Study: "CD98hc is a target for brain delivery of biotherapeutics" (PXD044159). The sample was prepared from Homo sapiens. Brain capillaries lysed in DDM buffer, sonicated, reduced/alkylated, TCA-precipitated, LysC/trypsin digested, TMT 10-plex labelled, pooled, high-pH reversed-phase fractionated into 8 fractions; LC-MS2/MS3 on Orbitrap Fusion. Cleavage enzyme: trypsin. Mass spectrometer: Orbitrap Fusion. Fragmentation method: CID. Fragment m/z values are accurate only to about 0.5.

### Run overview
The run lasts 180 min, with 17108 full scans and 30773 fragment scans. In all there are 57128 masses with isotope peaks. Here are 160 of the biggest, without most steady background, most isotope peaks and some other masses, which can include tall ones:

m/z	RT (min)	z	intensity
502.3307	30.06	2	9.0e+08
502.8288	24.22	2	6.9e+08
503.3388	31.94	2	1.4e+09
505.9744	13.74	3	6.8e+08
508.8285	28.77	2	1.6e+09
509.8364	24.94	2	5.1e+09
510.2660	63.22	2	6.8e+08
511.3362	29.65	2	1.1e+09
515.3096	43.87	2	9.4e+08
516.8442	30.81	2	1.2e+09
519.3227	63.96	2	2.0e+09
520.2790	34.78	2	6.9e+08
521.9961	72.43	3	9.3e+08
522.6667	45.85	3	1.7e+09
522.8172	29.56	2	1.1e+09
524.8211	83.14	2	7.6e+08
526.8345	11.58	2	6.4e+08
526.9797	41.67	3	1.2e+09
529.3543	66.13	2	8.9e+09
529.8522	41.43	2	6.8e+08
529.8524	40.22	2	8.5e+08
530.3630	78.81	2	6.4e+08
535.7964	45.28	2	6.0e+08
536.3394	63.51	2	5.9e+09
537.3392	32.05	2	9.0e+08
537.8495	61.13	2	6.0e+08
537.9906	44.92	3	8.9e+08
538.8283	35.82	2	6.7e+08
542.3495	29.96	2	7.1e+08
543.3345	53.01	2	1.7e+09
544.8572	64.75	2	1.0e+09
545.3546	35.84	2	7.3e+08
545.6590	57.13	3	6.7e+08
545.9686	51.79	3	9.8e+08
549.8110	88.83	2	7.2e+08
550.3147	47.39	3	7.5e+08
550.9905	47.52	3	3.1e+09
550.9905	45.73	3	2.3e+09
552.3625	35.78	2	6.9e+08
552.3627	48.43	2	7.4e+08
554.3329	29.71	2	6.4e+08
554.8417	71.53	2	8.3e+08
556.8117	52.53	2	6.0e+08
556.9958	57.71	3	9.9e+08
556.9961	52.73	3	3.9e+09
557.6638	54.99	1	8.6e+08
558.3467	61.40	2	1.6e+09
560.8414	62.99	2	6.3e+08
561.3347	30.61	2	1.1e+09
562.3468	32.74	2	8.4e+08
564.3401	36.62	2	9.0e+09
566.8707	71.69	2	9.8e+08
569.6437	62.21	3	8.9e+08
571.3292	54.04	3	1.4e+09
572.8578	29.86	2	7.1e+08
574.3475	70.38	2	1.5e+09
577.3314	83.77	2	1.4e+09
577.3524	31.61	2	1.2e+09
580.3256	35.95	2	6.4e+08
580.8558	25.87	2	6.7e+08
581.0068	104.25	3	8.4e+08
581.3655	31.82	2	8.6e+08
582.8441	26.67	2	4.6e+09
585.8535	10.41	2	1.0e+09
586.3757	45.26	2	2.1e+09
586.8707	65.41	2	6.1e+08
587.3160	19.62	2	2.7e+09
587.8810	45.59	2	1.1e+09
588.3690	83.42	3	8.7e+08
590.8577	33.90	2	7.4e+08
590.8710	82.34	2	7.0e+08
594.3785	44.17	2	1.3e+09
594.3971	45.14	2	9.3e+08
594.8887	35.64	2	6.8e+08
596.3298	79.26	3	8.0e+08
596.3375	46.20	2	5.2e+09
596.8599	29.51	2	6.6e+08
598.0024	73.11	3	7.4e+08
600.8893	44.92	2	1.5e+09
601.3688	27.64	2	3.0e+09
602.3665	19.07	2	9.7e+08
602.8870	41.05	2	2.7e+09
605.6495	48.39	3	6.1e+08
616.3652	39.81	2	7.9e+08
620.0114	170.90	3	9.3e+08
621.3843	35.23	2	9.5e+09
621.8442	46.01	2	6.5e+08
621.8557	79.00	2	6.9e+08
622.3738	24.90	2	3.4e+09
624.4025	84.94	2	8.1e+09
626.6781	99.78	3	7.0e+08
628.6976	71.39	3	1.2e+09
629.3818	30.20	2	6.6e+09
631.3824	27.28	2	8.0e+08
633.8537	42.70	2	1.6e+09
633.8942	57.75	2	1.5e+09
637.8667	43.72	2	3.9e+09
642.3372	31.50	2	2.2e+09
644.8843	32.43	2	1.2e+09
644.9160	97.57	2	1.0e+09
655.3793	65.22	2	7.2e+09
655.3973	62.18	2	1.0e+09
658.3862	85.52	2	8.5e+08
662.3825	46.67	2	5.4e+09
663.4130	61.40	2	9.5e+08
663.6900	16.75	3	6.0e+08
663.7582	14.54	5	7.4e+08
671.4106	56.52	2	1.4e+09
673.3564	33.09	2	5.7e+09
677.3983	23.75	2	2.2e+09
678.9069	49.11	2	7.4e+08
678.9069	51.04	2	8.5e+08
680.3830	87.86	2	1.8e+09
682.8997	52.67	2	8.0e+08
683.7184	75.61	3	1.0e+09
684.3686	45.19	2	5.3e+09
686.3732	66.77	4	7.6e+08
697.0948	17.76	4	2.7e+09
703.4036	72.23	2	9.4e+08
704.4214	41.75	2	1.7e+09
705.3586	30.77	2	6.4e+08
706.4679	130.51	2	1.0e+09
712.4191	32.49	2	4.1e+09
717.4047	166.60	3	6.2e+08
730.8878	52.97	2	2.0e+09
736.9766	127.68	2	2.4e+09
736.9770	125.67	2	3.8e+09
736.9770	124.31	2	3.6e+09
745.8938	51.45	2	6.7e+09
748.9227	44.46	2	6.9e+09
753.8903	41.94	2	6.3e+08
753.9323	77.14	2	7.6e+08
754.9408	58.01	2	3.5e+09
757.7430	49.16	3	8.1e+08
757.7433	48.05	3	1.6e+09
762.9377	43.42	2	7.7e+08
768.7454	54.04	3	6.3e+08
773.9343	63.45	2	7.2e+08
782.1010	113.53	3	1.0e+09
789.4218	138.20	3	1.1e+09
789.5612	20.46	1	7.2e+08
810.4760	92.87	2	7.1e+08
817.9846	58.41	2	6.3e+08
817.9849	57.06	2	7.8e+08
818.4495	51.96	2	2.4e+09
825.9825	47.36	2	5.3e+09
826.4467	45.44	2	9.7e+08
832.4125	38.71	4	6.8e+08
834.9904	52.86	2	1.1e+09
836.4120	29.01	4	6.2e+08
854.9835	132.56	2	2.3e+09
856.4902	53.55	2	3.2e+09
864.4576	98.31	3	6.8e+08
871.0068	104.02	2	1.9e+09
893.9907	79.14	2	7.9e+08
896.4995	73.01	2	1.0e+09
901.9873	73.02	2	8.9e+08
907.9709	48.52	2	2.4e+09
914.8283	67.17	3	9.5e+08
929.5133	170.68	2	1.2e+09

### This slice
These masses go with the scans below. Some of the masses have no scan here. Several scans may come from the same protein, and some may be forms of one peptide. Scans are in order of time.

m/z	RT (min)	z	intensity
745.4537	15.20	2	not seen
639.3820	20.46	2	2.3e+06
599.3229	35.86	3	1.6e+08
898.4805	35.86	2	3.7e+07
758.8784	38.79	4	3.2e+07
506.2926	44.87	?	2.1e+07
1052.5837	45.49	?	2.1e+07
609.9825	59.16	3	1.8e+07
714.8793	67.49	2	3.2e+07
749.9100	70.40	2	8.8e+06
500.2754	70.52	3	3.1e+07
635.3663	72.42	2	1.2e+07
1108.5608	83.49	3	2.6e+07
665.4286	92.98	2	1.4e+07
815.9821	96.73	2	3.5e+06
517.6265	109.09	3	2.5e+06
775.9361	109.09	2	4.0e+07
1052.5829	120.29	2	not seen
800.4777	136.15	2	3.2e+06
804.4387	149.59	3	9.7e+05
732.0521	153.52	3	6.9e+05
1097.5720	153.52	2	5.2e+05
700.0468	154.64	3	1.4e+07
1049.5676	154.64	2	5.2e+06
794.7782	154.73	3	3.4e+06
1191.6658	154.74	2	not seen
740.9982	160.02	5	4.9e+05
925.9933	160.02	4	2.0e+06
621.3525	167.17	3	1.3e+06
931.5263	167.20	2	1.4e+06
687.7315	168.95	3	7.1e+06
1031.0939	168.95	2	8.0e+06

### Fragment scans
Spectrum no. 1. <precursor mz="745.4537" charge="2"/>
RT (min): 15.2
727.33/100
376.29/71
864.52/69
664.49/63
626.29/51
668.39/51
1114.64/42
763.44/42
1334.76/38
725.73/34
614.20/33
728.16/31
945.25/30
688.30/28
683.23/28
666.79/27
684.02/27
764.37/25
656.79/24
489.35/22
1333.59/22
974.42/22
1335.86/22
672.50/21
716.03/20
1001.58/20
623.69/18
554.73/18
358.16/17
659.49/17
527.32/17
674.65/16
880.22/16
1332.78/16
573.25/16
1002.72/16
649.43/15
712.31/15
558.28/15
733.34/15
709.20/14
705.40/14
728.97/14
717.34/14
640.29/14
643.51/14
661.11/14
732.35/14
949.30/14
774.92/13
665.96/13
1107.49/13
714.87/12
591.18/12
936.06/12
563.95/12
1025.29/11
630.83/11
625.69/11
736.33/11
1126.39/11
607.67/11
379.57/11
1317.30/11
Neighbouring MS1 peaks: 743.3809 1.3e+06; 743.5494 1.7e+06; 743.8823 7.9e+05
Peak assignments: 376.29 = y1+ +K(+229.16); 489.35 = y2+ +I; 626.29 = y3+ +H; 763.44 = y4+ +H; 358.16 = b1+ +(+229.16)-Q; 614.20 = b3+ +QQ; 727.33 = b4+ +I; 864.52 = b5+ +H; 1001.58 = b6+ +H; 1114.64 = b7+ +I; 736.33 = p-H2O++; 728.16 = b4+ isotope; 764.37 = y4+ isotope; 1002.72 = b6+ isotope
Call: (+229.16)-QQQIHHIK(+229.16)
Conf.: 0.99

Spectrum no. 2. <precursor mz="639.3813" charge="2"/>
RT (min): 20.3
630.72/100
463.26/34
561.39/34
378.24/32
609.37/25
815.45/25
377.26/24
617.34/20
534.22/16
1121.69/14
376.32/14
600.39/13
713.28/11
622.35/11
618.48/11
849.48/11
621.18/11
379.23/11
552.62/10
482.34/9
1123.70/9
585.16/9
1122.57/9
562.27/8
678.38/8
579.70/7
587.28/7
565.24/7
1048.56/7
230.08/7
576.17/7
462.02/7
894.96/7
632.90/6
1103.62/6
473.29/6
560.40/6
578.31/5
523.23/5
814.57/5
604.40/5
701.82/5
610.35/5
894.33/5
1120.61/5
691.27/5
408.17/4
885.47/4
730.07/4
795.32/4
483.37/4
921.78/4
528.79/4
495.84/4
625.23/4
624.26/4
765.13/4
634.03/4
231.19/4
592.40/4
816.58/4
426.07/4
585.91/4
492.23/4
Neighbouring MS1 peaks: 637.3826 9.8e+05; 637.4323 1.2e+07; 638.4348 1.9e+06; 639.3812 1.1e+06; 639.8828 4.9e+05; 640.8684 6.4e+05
Peak assignments: 376.32 = y1+ +K(+229.16); 463.26 = y2+ +S; 600.39 = y3+ +H; 565.24 = b3+ +(+229.16)-YTA; 678.38 = b4+ +L; 815.45 = b5+ +H; 630.72 = p-H2O++; 816.58 = b5+ isotope
Call: (+229.16)-YTALHSK(+229.16)
Conf.: 0.90

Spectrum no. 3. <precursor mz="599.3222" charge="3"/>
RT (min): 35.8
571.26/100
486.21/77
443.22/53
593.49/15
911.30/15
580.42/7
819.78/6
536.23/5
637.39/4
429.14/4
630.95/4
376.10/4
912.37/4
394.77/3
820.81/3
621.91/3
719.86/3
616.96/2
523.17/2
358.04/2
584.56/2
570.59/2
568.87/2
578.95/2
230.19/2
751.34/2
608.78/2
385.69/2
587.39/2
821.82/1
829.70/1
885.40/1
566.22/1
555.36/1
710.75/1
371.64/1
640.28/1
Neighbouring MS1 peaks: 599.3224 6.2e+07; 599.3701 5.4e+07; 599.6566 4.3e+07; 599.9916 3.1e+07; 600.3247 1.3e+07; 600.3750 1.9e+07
Peak assignments: 536.23 = y2+ +C(+57.02)K(+229.16); 637.39 = y3+ +T; 751.34 = y4+ +N; 911.30 = y5+ +C(+57.02); 523.17 = b7++; 580.42 = b8++ +N; 630.95 = b9++ +T; 571.26 = b8-H2O++; 621.91 = b9-H2O++; 443.22 = b2+ or b6++; 593.49 = p-H2O+++; 912.37 = y5+ isotope
Call: (+229.16)-RGTILDC(+57.02)NTC(+57.02)K(+229.16)
Conf.: 0.99

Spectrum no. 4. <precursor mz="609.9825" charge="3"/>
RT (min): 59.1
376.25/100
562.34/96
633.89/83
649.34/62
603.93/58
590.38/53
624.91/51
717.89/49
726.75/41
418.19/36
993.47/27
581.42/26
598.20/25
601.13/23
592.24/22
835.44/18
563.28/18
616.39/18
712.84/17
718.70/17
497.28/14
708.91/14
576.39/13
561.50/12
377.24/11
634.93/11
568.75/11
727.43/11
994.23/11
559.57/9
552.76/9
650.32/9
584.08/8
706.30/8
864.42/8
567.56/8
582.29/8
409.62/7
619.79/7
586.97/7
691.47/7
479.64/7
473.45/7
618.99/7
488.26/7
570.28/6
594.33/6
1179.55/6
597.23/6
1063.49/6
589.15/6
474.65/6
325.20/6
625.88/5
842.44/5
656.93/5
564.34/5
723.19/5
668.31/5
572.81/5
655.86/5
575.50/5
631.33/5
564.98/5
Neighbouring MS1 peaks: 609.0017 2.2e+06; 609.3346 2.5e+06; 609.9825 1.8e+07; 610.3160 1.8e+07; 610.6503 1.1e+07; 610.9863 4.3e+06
Peak assignments: 376.25 = y1+ +K(+229.16); 562.34 = y2+ +W; 649.34 = y3+ +S; 325.20 = y3++; 835.44 = y4+ +W; 418.19 = y4++; 618.99 = y8++; 668.31 = y9++ +V; 592.24 = b5+; 706.30 = b6+ +N; 864.42 = b8+ +GT; 993.47 = b9+ +E; 497.28 = b9++; 1179.55 = b10+ +W; 590.38 = b10++; 633.89 = b11++ +S; 726.75 = b12++ +W; 631.33 = y3-H2O+; 552.76 = y7-H2O++; 488.26 = b9-H2O++; 581.42 = b10-H2O++; 624.91 = b11-H2O++; 717.89 = b12-H2O++; 603.93 = p-H2O+++; 377.24 = y1+ isotope; 563.28 = y2+ isotope; 650.32 = y3+ isotope
Call: LHNQVNGTEWSWK(+229.16)
Conf.: 0.99

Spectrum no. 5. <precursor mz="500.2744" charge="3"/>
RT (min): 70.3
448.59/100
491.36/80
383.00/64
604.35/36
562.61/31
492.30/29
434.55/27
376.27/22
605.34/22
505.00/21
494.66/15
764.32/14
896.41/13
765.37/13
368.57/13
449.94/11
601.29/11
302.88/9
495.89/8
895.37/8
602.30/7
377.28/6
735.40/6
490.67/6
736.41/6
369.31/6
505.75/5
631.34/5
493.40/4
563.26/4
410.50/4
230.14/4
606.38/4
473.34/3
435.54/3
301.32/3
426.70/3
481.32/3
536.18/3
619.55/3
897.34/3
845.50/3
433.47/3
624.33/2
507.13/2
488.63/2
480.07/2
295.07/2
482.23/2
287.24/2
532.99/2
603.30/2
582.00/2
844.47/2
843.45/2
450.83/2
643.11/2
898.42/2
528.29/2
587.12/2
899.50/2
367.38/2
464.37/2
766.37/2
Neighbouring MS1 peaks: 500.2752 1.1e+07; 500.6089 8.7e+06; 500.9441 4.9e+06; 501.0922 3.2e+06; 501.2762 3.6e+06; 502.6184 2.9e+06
Peak assignments: 376.27 = y1+ +K(+229.16); 491.36 = y2+ +D; 604.35 = y3+ +L; 302.88 = y3++; 735.40 = y4+ +M; 368.57 = y4++; 898.42 = y5+ +Y; 449.94 = y5++; 601.29 = b3+ +(+229.16)-HSF; 764.32 = b4+ +Y; 383.00 = b4++; 895.37 = b5+ +M; 448.59 = b5++; 505.00 = b6++ +L; 562.61 = b7++ +D; 473.34 = y2-H2O+; 377.28 = y1+ isotope; 492.30 = y2+ isotope
Call: (+229.16)-HSFYMLDK(+229.16)
Conf.: 0.99

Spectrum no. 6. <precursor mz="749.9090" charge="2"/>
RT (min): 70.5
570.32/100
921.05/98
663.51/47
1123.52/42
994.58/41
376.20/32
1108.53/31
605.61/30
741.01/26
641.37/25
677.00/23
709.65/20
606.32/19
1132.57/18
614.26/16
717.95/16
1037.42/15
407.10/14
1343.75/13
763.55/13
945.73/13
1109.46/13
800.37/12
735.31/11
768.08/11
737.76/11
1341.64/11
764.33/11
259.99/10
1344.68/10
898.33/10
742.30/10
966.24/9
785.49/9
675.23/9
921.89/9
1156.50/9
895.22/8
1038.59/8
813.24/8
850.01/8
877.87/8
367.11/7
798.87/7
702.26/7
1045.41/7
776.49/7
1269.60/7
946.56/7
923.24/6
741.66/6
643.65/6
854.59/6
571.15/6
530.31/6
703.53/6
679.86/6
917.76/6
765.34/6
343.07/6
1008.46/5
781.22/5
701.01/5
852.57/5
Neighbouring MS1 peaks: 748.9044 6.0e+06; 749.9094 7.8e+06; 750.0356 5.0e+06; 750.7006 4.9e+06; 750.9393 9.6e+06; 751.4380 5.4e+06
The same neutral mass as scan 5, at another charge and at about the same time. The peaks in common include that scan's b5+, y1+, y4+ and y5+.
Peak assignments: 376.20 = y1+ +K(+229.16); 735.31 = y4+ +MLD; 898.33 = y5+ +Y; 1045.41 = y6+ +F; 1132.57 = y7+ +S; 367.11 = b1+ +(+229.16)-H; 895.22 = b5+; 1008.46 = b6+ +L; 1123.52 = b7+ +D; 741.01 = p-H2O++
Call: (+229.16)-HSFYMLDK(+229.16)
Conf.: 0.99

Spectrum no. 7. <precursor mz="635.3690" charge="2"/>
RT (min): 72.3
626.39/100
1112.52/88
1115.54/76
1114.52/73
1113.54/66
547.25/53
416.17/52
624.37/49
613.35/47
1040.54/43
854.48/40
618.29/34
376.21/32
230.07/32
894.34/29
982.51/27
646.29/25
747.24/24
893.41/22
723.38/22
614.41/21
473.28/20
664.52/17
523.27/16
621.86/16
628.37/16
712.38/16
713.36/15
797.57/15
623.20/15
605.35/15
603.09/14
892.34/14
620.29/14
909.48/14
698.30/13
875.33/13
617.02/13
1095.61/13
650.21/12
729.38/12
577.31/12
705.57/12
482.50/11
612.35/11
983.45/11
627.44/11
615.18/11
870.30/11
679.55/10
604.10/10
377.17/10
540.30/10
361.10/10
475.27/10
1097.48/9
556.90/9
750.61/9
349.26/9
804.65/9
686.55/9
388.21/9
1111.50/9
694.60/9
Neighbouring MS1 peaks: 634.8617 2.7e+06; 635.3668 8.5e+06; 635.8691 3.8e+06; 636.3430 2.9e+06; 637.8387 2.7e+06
Peak assignments: 376.21 = y1+ +K(+229.16); 523.27 = y2+ +F; 624.37 = y3+ +T; 723.38 = y4+ +V; 854.48 = y5+ +M; 983.45 = y6+ +E; 416.17 = b2+ +(+229.16)-GE; 547.25 = b3+ +M; 646.29 = b4+ +V; 747.24 = b5+ +T; 894.34 = b6+ +F; 628.37 = b4-H2O+; 729.38 = b5-H2O+; 388.21 = a2+; 626.39 = p-H2O++; 377.17 = y1+ isotope
Call: (+229.16)-GEMVTFK(+229.16)
Conf.: 0.99

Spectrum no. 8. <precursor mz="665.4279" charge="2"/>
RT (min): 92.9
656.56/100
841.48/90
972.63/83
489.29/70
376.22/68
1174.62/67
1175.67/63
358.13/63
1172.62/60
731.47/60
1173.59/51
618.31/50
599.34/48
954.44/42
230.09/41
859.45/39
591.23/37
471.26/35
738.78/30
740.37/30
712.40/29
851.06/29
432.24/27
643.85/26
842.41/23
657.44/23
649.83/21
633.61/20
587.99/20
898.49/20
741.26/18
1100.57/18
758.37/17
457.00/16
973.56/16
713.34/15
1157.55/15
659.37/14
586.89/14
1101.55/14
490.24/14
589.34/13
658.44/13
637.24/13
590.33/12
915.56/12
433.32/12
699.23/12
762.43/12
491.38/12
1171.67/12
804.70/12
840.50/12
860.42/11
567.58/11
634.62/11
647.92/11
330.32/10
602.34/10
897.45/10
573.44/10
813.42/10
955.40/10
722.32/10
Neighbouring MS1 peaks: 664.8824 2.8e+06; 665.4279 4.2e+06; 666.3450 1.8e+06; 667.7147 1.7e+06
Peak assignments: 376.22 = y1+ +K(+229.16); 489.29 = y2+ +L; 618.31 = y3+ +E; 731.47 = y4+ +L; 859.45 = y5+ +Q; 972.63 = y6+ +L; 358.13 = b1+ +(+229.16)-Q; 471.26 = b2+ +L; 599.34 = b3+ +Q; 712.40 = b4+ +L; 841.48 = b5+ +E; 954.44 = b6+ +L; 813.42 = a5+; 656.56 = p-H2O++; 490.24 = y2+ isotope; 713.34 = b4+ isotope; 842.41 = b5+ isotope; 860.42 = y5+ isotope; 955.40 = b6+ isotope; 973.56 = y6+ isotope
Call: (+229.16)-QLQLELK(+229.16)
Conf.: 0.60
Not ruled out: (+229.16)-QIQLELK(+229.16) (confidence 0.40)
I/L variants: identical fragment masses.

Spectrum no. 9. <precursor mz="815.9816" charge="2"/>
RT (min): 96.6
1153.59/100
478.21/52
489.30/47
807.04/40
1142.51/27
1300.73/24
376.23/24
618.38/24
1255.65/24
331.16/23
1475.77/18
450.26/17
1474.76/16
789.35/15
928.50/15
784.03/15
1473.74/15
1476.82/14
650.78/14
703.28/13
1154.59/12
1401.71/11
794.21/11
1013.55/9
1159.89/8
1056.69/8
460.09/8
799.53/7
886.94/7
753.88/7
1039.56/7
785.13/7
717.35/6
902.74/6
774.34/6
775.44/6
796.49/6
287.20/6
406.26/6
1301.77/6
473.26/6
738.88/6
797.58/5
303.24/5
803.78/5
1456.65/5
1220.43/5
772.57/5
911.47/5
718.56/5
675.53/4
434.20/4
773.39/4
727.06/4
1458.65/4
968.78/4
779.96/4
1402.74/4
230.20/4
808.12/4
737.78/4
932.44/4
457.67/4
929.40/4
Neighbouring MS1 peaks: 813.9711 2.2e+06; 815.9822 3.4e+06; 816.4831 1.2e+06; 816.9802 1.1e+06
Peak assignments: 376.23 = y1+ +K(+229.16); 489.30 = y2+ +L; 618.38 = y3+ +E; 717.35 = y4+ +V; 928.50 = y6+ +NP; 1056.69 = y7+ +Q; 1153.59 = y8+ +P; 1300.73 = y9+ +F; 650.78 = y9++; 331.16 = b1+ +(+229.16)-T; 478.21 = b2+ +F; 703.28 = b4+ +PQ; 1013.55 = b7+ +NPV; 1142.51 = b8+ +E; 1255.65 = b9+ +L; 796.49 = y5-H2O+; 911.47 = y6-NH3+; 1039.56 = y7-NH3+; 460.09 = b2-H2O+; 303.24 = a1+; 450.26 = a2+; 789.35 = a5+; 807.04 = p-H2O++; 929.40 = y6+ isotope; 1154.59 = y8+ isotope; 1301.77 = y9+ isotope
Call: (+229.16)-TFPQNPVELK(+229.16)
Conf.: 0.99

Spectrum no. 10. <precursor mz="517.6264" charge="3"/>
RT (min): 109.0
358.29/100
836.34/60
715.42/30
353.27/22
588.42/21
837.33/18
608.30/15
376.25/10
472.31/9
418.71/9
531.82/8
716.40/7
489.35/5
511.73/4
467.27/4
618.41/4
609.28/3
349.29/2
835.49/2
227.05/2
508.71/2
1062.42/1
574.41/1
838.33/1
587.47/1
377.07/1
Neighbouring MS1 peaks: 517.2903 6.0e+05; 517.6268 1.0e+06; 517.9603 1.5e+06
Peak assignments: 376.25 = y1+ +K(+229.16); 489.35 = y2+ +L; 618.41 = y3+ +E; 715.42 = y4+ +P; 608.30 = b4+; 353.27 = b5++ +P; 836.34 = b6+ +M; 418.71 = b6++; 467.27 = b7++ +P; 1062.42 = b8+ +E; 531.82 = b8++; 588.42 = b9++ +L; 358.29 = y1-H2O+ or y4++; 472.31 = y6++ or y2-NH3+; 511.73 = p-H2O+++; 377.07 = y1+ isotope; 609.28 = b4+ isotope; 716.40 = y4+ isotope; 837.33 = b6+ isotope
Call: (+229.16)-SGSFPMPELK(+229.16)
Conf.: 0.99

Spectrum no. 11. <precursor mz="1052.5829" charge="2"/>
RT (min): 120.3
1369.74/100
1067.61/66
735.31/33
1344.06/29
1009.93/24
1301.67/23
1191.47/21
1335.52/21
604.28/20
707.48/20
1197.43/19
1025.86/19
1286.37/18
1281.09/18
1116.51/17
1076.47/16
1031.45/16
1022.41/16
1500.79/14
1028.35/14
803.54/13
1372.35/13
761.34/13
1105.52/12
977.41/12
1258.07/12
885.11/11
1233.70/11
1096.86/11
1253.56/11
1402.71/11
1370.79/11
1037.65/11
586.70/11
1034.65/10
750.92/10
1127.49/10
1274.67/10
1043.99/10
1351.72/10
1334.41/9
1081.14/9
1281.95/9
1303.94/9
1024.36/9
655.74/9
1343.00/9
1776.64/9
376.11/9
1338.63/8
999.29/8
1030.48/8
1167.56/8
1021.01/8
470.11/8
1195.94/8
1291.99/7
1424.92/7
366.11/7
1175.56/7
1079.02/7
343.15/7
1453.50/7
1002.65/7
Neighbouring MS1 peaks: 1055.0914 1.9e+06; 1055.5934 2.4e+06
Peak assignments: 376.11 = y1+ +K(+229.16); 803.54 = y5+; 1076.47 = y8+ +GTD; 1175.56 = y9+ +V; 1369.74 = y11+ +PP; 1500.79 = y12+ +M; 750.92 = y12++; 343.15 = b1+ +(+229.16)-L; 604.28 = b3+ +C(+57.02)T; 735.31 = b4+ +M; 1301.67 = b10+; 1002.65 = y7-NH3+; 1351.72 = y11-H2O+; 1067.61 = b8-H2O+; 1370.79 = y11+ isotope
Call: (+229.16)-LC(+57.02)TMPPVGTDLNTVK(+229.16)
Conf.: 0.99

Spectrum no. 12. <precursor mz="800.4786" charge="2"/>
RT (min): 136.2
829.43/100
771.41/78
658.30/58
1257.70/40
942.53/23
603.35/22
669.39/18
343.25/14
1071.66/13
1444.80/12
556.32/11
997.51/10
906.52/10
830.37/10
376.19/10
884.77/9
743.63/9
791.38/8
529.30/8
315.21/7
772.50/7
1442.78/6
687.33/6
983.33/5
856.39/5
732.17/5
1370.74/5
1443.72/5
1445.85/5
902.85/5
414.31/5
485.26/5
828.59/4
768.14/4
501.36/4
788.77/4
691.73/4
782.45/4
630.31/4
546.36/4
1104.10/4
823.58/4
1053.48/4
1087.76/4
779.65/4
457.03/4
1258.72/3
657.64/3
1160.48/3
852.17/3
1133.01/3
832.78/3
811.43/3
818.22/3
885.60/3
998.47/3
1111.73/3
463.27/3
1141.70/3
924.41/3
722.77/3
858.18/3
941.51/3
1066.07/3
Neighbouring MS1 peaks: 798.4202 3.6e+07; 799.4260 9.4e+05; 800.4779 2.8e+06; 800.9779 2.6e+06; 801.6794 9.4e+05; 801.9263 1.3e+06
Peak assignments: 376.19 = y1+ +K(+229.16); 546.36 = y3+ +GL; 603.35 = y4+ +G; 829.43 = y6+ +PE; 942.53 = y7+ +I; 1071.66 = y8+ +E; 1257.70 = y9+ +W; 343.25 = b1+ +(+229.16)-I; 658.30 = b3+ +WE; 771.41 = b4+ +I; 997.51 = b6+ +PE; 811.43 = y6-H2O+; 1053.48 = y8-H2O+; 315.21 = a1+; 501.36 = a2+; 630.31 = a3+; 791.38 = p-H2O++; 772.50 = b4+ isotope; 830.37 = y6+ isotope; 998.47 = b6+ isotope; 1258.72 = y9+ isotope
Call: (+229.16)-IWEIPEGGLK(+229.16)
Conf.: 0.99

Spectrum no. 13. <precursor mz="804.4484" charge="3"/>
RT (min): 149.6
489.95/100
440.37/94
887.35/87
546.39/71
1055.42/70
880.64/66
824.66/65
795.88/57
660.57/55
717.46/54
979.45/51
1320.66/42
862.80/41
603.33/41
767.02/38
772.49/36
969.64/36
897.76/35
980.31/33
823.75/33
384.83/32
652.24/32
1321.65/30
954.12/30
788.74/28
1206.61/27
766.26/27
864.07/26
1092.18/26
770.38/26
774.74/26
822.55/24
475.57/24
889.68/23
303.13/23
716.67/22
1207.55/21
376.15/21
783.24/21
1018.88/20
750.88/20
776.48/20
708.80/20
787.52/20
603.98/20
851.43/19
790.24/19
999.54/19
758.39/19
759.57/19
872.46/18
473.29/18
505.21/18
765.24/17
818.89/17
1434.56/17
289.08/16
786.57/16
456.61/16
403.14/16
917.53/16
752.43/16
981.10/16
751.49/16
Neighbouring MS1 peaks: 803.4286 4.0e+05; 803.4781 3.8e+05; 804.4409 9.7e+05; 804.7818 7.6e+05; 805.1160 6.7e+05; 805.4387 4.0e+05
Peak assignments: 303.13 = y2+ +QR; 505.21 = y4+ +SD; 652.24 = y5+ +F; 765.24 = y6+ +I; 979.45 = y8+ +VD; 1206.61 = y11+ +GGI; 603.98 = y11++; 1320.66 = y12+ +N; 767.02 = y14++ +VL; 751.49 = b5+; 376.15 = b5++; 440.37 = b6++ +Q; 489.95 = b7++ +V; 546.39 = b8++ +L; 603.33 = b9++ +N; 660.57 = b11++ +GG; 823.75 = b14++ +IVD; 954.12 = b16++ +IF; 1055.42 = b18++ +SD; 851.43 = a6+; 880.64 = b15++ or y7+; 980.31 = y8+ isotope; 1207.55 = y11+ isotope; 1321.65 = y12+ isotope
Call: (+229.16)-IIASHQVLNGGIVDIFSDQR
Conf.: 0.99

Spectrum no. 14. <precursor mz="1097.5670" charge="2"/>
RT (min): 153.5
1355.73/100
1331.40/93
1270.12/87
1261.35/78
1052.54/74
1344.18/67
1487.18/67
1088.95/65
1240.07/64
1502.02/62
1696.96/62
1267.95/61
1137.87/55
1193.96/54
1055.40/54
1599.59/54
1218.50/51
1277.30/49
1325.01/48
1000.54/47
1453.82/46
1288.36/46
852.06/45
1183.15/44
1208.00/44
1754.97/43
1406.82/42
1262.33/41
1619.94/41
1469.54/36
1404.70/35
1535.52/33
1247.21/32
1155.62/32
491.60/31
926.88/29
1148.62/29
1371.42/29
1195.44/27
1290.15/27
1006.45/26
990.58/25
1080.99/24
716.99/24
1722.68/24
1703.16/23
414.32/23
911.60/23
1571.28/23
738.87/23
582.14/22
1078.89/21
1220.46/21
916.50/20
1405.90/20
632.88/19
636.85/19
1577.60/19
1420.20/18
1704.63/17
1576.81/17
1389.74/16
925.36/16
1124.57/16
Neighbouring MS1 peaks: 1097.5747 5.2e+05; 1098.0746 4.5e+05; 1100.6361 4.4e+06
Peak assignments: 1406.82 = y9+; 1722.68 = y12+ +AMN; 926.88 = y13++ +E; 916.50 = b6+; 1577.60 = b11+; 1389.74 = y9-NH3+; 1088.95 = p-H2O++
Call: (+229.16)-LEAMNQC(+57.02)WESVLQK(+229.16)
Conf.: 0.90

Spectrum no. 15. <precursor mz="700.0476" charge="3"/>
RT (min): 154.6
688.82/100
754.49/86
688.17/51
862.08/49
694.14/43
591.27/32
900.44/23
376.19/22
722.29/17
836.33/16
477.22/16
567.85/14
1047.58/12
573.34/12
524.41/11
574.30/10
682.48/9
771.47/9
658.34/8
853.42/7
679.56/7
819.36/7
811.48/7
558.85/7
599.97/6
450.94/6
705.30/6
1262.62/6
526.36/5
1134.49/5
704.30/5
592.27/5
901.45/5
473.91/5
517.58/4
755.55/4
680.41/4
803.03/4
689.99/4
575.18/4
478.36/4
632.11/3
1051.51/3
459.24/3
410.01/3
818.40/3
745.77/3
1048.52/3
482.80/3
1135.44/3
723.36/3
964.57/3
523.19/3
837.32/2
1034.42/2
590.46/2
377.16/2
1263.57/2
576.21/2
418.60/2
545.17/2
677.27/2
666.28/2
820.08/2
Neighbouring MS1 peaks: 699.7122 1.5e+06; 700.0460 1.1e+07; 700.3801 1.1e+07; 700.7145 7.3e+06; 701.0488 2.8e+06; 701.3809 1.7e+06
Peak assignments: 376.19 = y1+ +K(+229.16); 477.22 = y2+ +T; 591.27 = y3+ +N; 722.29 = y4+ +M; 836.33 = y5+ +N; 964.57 = y6+ +Q; 1051.51 = y7+ +S; 526.36 = y7++; 599.97 = y8++ +F; 545.17 = b3+ +(+229.16)-VDT; 658.34 = b4+ +I; 771.47 = b5+ +L; 900.44 = b6+ +E; 1047.58 = b7+ +F; 524.41 = b7++; 1134.49 = b8+ +S; 567.85 = b8++; 1262.62 = b9+ +Q; 688.82 = b10++ +N; 754.49 = b11++ +M; 811.48 = b12++ +N; 862.08 = b13++ +T; 459.24 = y2-H2O+; 573.34 = y3-H2O+; 704.30 = y4-H2O+; 705.30 = y4-NH3+; 818.40 = y5-H2O+; 1034.42 = y7-NH3+; 694.14 = p-H2O+++; 377.16 = y1+ isotope; 478.36 = y2+ isotope; 592.27 = y3+ isotope; 723.36 = y4+ isotope; 837.32 = y5+ isotope; 901.45 = b6+ isotope; 1048.52 = b7+ isotope; 1135.44 = b8+ isotope; 1263.57 = b9+ isotope
Call: (+229.16)-VDTILEFSQNMNTK(+229.16)
Conf.: 0.99

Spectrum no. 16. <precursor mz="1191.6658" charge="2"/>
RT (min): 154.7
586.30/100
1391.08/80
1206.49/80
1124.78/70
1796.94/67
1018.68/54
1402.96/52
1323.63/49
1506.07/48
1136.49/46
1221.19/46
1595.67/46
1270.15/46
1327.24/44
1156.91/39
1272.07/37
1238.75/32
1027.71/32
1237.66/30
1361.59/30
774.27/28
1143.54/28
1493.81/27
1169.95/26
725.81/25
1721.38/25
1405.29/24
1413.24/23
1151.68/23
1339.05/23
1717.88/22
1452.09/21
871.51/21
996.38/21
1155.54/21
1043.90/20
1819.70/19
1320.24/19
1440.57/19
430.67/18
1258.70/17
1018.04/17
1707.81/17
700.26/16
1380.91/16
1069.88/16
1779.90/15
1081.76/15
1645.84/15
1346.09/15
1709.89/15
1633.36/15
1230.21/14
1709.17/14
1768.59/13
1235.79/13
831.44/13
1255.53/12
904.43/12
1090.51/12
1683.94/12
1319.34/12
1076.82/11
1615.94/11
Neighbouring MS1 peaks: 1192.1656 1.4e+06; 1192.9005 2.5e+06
Peak assignments: 586.30 = y3+ +PIK(+229.16); 1027.71 = y7+; 1124.78 = y8+ +P; 1238.75 = y9+ +N; 1069.88 = y17++; 1258.70 = b11+; 1796.94 = b16+; 1779.90 = b16-NH3+
Call: FPTLTNINENNPTLLNPIK(+229.16)
Conf.: 0.98

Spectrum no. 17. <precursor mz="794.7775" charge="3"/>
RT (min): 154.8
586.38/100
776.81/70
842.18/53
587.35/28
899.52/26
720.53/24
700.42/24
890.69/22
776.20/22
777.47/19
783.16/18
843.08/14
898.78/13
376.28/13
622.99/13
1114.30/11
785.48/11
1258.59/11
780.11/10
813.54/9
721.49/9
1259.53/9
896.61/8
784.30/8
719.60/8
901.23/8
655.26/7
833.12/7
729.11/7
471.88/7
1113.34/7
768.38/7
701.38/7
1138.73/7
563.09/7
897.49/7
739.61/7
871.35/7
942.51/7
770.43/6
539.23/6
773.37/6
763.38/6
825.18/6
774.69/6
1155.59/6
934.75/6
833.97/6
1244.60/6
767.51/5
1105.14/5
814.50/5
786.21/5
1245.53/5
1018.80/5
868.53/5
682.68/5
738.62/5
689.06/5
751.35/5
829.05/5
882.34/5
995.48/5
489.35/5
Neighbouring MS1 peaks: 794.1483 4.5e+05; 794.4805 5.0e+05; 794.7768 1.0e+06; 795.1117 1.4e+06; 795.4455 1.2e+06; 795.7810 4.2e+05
Peak assignments: 376.28 = y1+ +K(+229.16); 489.35 = y2+ +I; 586.38 = y3+ +P; 700.42 = y4+ +N; 813.54 = y5+ +L; 1258.59 = b11+; 785.48 = b14++ +PTL; 842.18 = b15++ +L; 898.78 = b16++ +N; 770.43 = b7-NH3+; 776.81 = b14-H2O++; 587.35 = y3+ isotope; 701.38 = y4+ isotope; 814.50 = y5+ isotope; 1259.53 = b11+ isotope
Call: FPTLTNINENNPTLLNPIK(+229.16)
Conf.: 0.90

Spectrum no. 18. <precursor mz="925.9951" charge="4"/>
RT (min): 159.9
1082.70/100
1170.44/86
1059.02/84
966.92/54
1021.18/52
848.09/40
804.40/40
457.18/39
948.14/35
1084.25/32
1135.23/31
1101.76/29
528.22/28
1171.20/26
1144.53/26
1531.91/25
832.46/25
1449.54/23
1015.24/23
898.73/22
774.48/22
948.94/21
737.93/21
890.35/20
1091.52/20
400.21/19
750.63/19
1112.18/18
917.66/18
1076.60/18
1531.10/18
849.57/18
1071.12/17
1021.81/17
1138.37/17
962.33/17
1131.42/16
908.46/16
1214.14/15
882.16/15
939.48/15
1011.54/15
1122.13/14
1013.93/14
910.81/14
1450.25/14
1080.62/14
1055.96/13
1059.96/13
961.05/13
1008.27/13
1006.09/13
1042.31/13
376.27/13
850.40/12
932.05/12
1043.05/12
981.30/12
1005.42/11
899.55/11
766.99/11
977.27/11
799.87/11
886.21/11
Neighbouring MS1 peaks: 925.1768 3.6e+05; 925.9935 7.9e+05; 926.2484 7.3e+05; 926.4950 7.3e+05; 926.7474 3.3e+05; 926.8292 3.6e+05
Peak assignments: 400.21 = y3+ +QPR; 457.18 = y4+ +G; 528.22 = y5+ +A; 804.40 = y7+ +YI; 917.66 = y8+ +L; 1131.42 = y10+ +DV; 737.93 = b9++; 1531.91 = b10+ +G; 848.09 = b11++ +Y; 898.73 = b12++ +T; 948.14 = b13++ +V; 1084.25 = b16++ +NSA; 1214.14 = b19++ +TAS; 1449.54 = b24++; 1531.10 = b25++ +Y; 1170.44 = b18++ or y23++
Call: (+229.16)-K(+229.16)NEPLASYLGYTVNSATASSGDVLYIAGQPR
Conf.: 0.99

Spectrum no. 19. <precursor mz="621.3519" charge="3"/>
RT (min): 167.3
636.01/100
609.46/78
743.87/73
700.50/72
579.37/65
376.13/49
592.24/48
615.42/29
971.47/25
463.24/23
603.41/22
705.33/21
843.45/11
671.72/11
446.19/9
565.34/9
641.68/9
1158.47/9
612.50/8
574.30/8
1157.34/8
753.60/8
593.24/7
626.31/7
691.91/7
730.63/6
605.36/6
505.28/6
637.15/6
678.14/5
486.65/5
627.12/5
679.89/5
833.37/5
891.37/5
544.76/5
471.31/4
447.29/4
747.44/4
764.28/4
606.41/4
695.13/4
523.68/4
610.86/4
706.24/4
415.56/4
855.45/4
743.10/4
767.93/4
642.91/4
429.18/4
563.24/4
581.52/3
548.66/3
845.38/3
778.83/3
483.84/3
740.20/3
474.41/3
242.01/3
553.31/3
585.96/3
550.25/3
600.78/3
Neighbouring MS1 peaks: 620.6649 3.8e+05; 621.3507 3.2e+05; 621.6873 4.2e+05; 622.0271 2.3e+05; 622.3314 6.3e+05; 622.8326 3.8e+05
Peak assignments: 376.13 = y1+ +K(+229.16); 463.24 = y2+ +S; 592.24 = y3+ +E; 705.33 = y4+ +L; 891.37 = y5+ +W; 843.45 = b6+; 971.47 = b7+ +Q; 579.37 = b8++ +W; 636.01 = b9++ +L; 700.50 = b10++ +E; 743.87 = b11++ +S; 574.30 = y3-H2O+; 446.19 = y2-NH3+ or y5++; 615.42 = p-H2O+++; 593.24 = y3+ isotope; 706.24 = y4+ isotope
Call: (+229.16)-EANSVLQWLESK(+229.16)
Conf.: 0.99

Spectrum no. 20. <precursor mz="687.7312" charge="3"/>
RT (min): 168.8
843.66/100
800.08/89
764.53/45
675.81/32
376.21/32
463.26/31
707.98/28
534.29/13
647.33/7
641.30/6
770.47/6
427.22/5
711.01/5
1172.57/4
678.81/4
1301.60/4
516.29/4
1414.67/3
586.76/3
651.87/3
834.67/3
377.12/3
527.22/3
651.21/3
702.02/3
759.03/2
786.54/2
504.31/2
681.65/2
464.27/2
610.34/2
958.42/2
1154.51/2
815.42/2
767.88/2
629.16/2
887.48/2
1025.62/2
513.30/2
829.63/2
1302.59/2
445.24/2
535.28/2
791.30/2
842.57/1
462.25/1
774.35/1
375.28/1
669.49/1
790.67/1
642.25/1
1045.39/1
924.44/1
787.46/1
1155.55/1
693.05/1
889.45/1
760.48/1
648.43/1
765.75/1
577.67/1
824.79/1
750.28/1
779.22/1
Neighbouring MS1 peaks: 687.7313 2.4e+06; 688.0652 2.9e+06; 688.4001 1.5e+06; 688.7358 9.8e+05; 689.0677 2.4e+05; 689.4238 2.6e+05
Peak assignments: 376.21 = y1+ +K(+229.16); 463.26 = y2+ +S; 534.29 = y3+ +A; 647.33 = y4+ +I; 711.01 = y11++; 527.22 = b5+; 641.30 = b6+ +N; 1154.51 = b11+; 1301.60 = b12+ +F; 651.21 = b12++; 1414.67 = b13+ +I; 707.98 = b13++; 764.53 = b14++ +I; 800.08 = b15++ +A; 843.66 = b16++ +S; 516.29 = y3-H2O+; 702.02 = y11-H2O++; 759.03 = y12-H2O++; 681.65 = p-H2O+++; 377.12 = y1+ isotope; 464.27 = y2+ isotope; 535.28 = y3+ isotope; 642.25 = b6+ isotope; 648.43 = y4+ isotope; 1155.55 = b11+ isotope; 1302.59 = b12+ isotope
Call: TLAQLNPESSLFIIASK(+229.16)
Conf.: 0.85
Not ruled out: (+229.16)-EEGMRAVLDALLASK(+229.16) (confidence 0.10)
The evidence is split between these peptides.

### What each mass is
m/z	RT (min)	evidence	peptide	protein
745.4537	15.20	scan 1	(+229.16)-QQQIHHIK(+229.16)	VPS39
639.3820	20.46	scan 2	(+229.16)-YTALHSK(+229.16)	MACF1
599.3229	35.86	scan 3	(+229.16)-RGTILDC(+57.02)NTC(+57.02)K(+229.16)	ITGA1
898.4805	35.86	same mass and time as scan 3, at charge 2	(+229.16)-RGTILDC(+57.02)NTC(+57.02)K(+229.16)	ITGA1
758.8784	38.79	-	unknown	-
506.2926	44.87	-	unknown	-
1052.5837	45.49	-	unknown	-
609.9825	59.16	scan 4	LHNQVNGTEWSWK(+229.16)	XPO1
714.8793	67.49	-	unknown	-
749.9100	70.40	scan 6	(+229.16)-HSFYMLDK(+229.16)	ITGA1
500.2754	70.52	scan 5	(+229.16)-HSFYMLDK(+229.16)	ITGA1
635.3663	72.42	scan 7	(+229.16)-GEMVTFK(+229.16)	ITGA1
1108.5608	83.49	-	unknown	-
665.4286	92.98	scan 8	(+229.16)-QLQLELK(+229.16) (I or L uncertain)	CORO2B (or a close relative)
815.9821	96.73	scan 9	(+229.16)-TFPQNPVELK(+229.16)	MACF1
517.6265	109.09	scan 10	(+229.16)-SGSFPMPELK(+229.16)	ITGA1
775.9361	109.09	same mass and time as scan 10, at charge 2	(+229.16)-SGSFPMPELK(+229.16)	ITGA1
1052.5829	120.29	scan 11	(+229.16)-LC(+57.02)TMPPVGTDLNTVK(+229.16)	MACF1
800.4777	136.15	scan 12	(+229.16)-IWEIPEGGLK(+229.16)	CORO2B
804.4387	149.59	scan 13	(+229.16)-IIASHQVLNGGIVDIFSDQR	MACF1
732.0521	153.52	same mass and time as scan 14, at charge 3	(+229.16)-LEAMNQC(+57.02)WESVLQK(+229.16)	MACF1
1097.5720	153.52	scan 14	(+229.16)-LEAMNQC(+57.02)WESVLQK(+229.16)	MACF1
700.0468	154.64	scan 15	(+229.16)-VDTILEFSQNMNTK(+229.16)	XPO1
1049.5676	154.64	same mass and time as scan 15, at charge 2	(+229.16)-VDTILEFSQNMNTK(+229.16)	XPO1
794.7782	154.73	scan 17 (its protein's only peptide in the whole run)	FPTLTNINENNPTLLNPIK(+229.16)	MT-ND5 (rests on one peptide)
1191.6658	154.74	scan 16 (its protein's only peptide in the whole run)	FPTLTNINENNPTLLNPIK(+229.16)	MT-ND5 (rests on one peptide)
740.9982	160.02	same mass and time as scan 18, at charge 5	(+229.16)-K(+229.16)NEPLASYLGYTVNSATASSGDVLYIAGQPR	ITGA1
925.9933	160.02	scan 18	(+229.16)-K(+229.16)NEPLASYLGYTVNSATASSGDVLYIAGQPR	ITGA1
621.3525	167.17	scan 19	(+229.16)-EANSVLQWLESK(+229.16)	MACF1
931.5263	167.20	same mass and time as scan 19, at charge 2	(+229.16)-EANSVLQWLESK(+229.16)	MACF1
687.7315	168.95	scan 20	TLAQLNPESSLFIIASK(+229.16)	GPI
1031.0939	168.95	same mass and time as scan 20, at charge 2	TLAQLNPESSLFIIASK(+229.16)	GPI

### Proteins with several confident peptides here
- Scans 2, 9, 11, 13, 14 and 19: 6 peptides of Microtubule-actin cross-linking factor 1, isoforms 1/2/3/4/5 (MACF1, Q9UPN3). These scans cover residues 341-350, 2725-2744, 3980-3986, 4473-4484, 6136-6150 and 6306-6319 of its 7388 residues.
- Scans 3, 5, 6, 7, 10 and 18: 5 peptides of Integrin alpha-1 (ITGA1, P56199). These scans cover residues 428-458, 759-766, 896-902, 992-1001 and 1056-1066 of its 1179 residues.
- Scans 4 and 15: 2 peptides of Exportin-1 (XPO1, O14980). These scans cover residues 63-76 and 480-492 of its 1071 residues.
- Scans 8 and 12: 2 peptides of Coronin-2B (CORO2B, Q9UQ03). These scans cover residues 114-123 and 465-471 of its 480 residues. 1 of the peptides could also come from a close relative.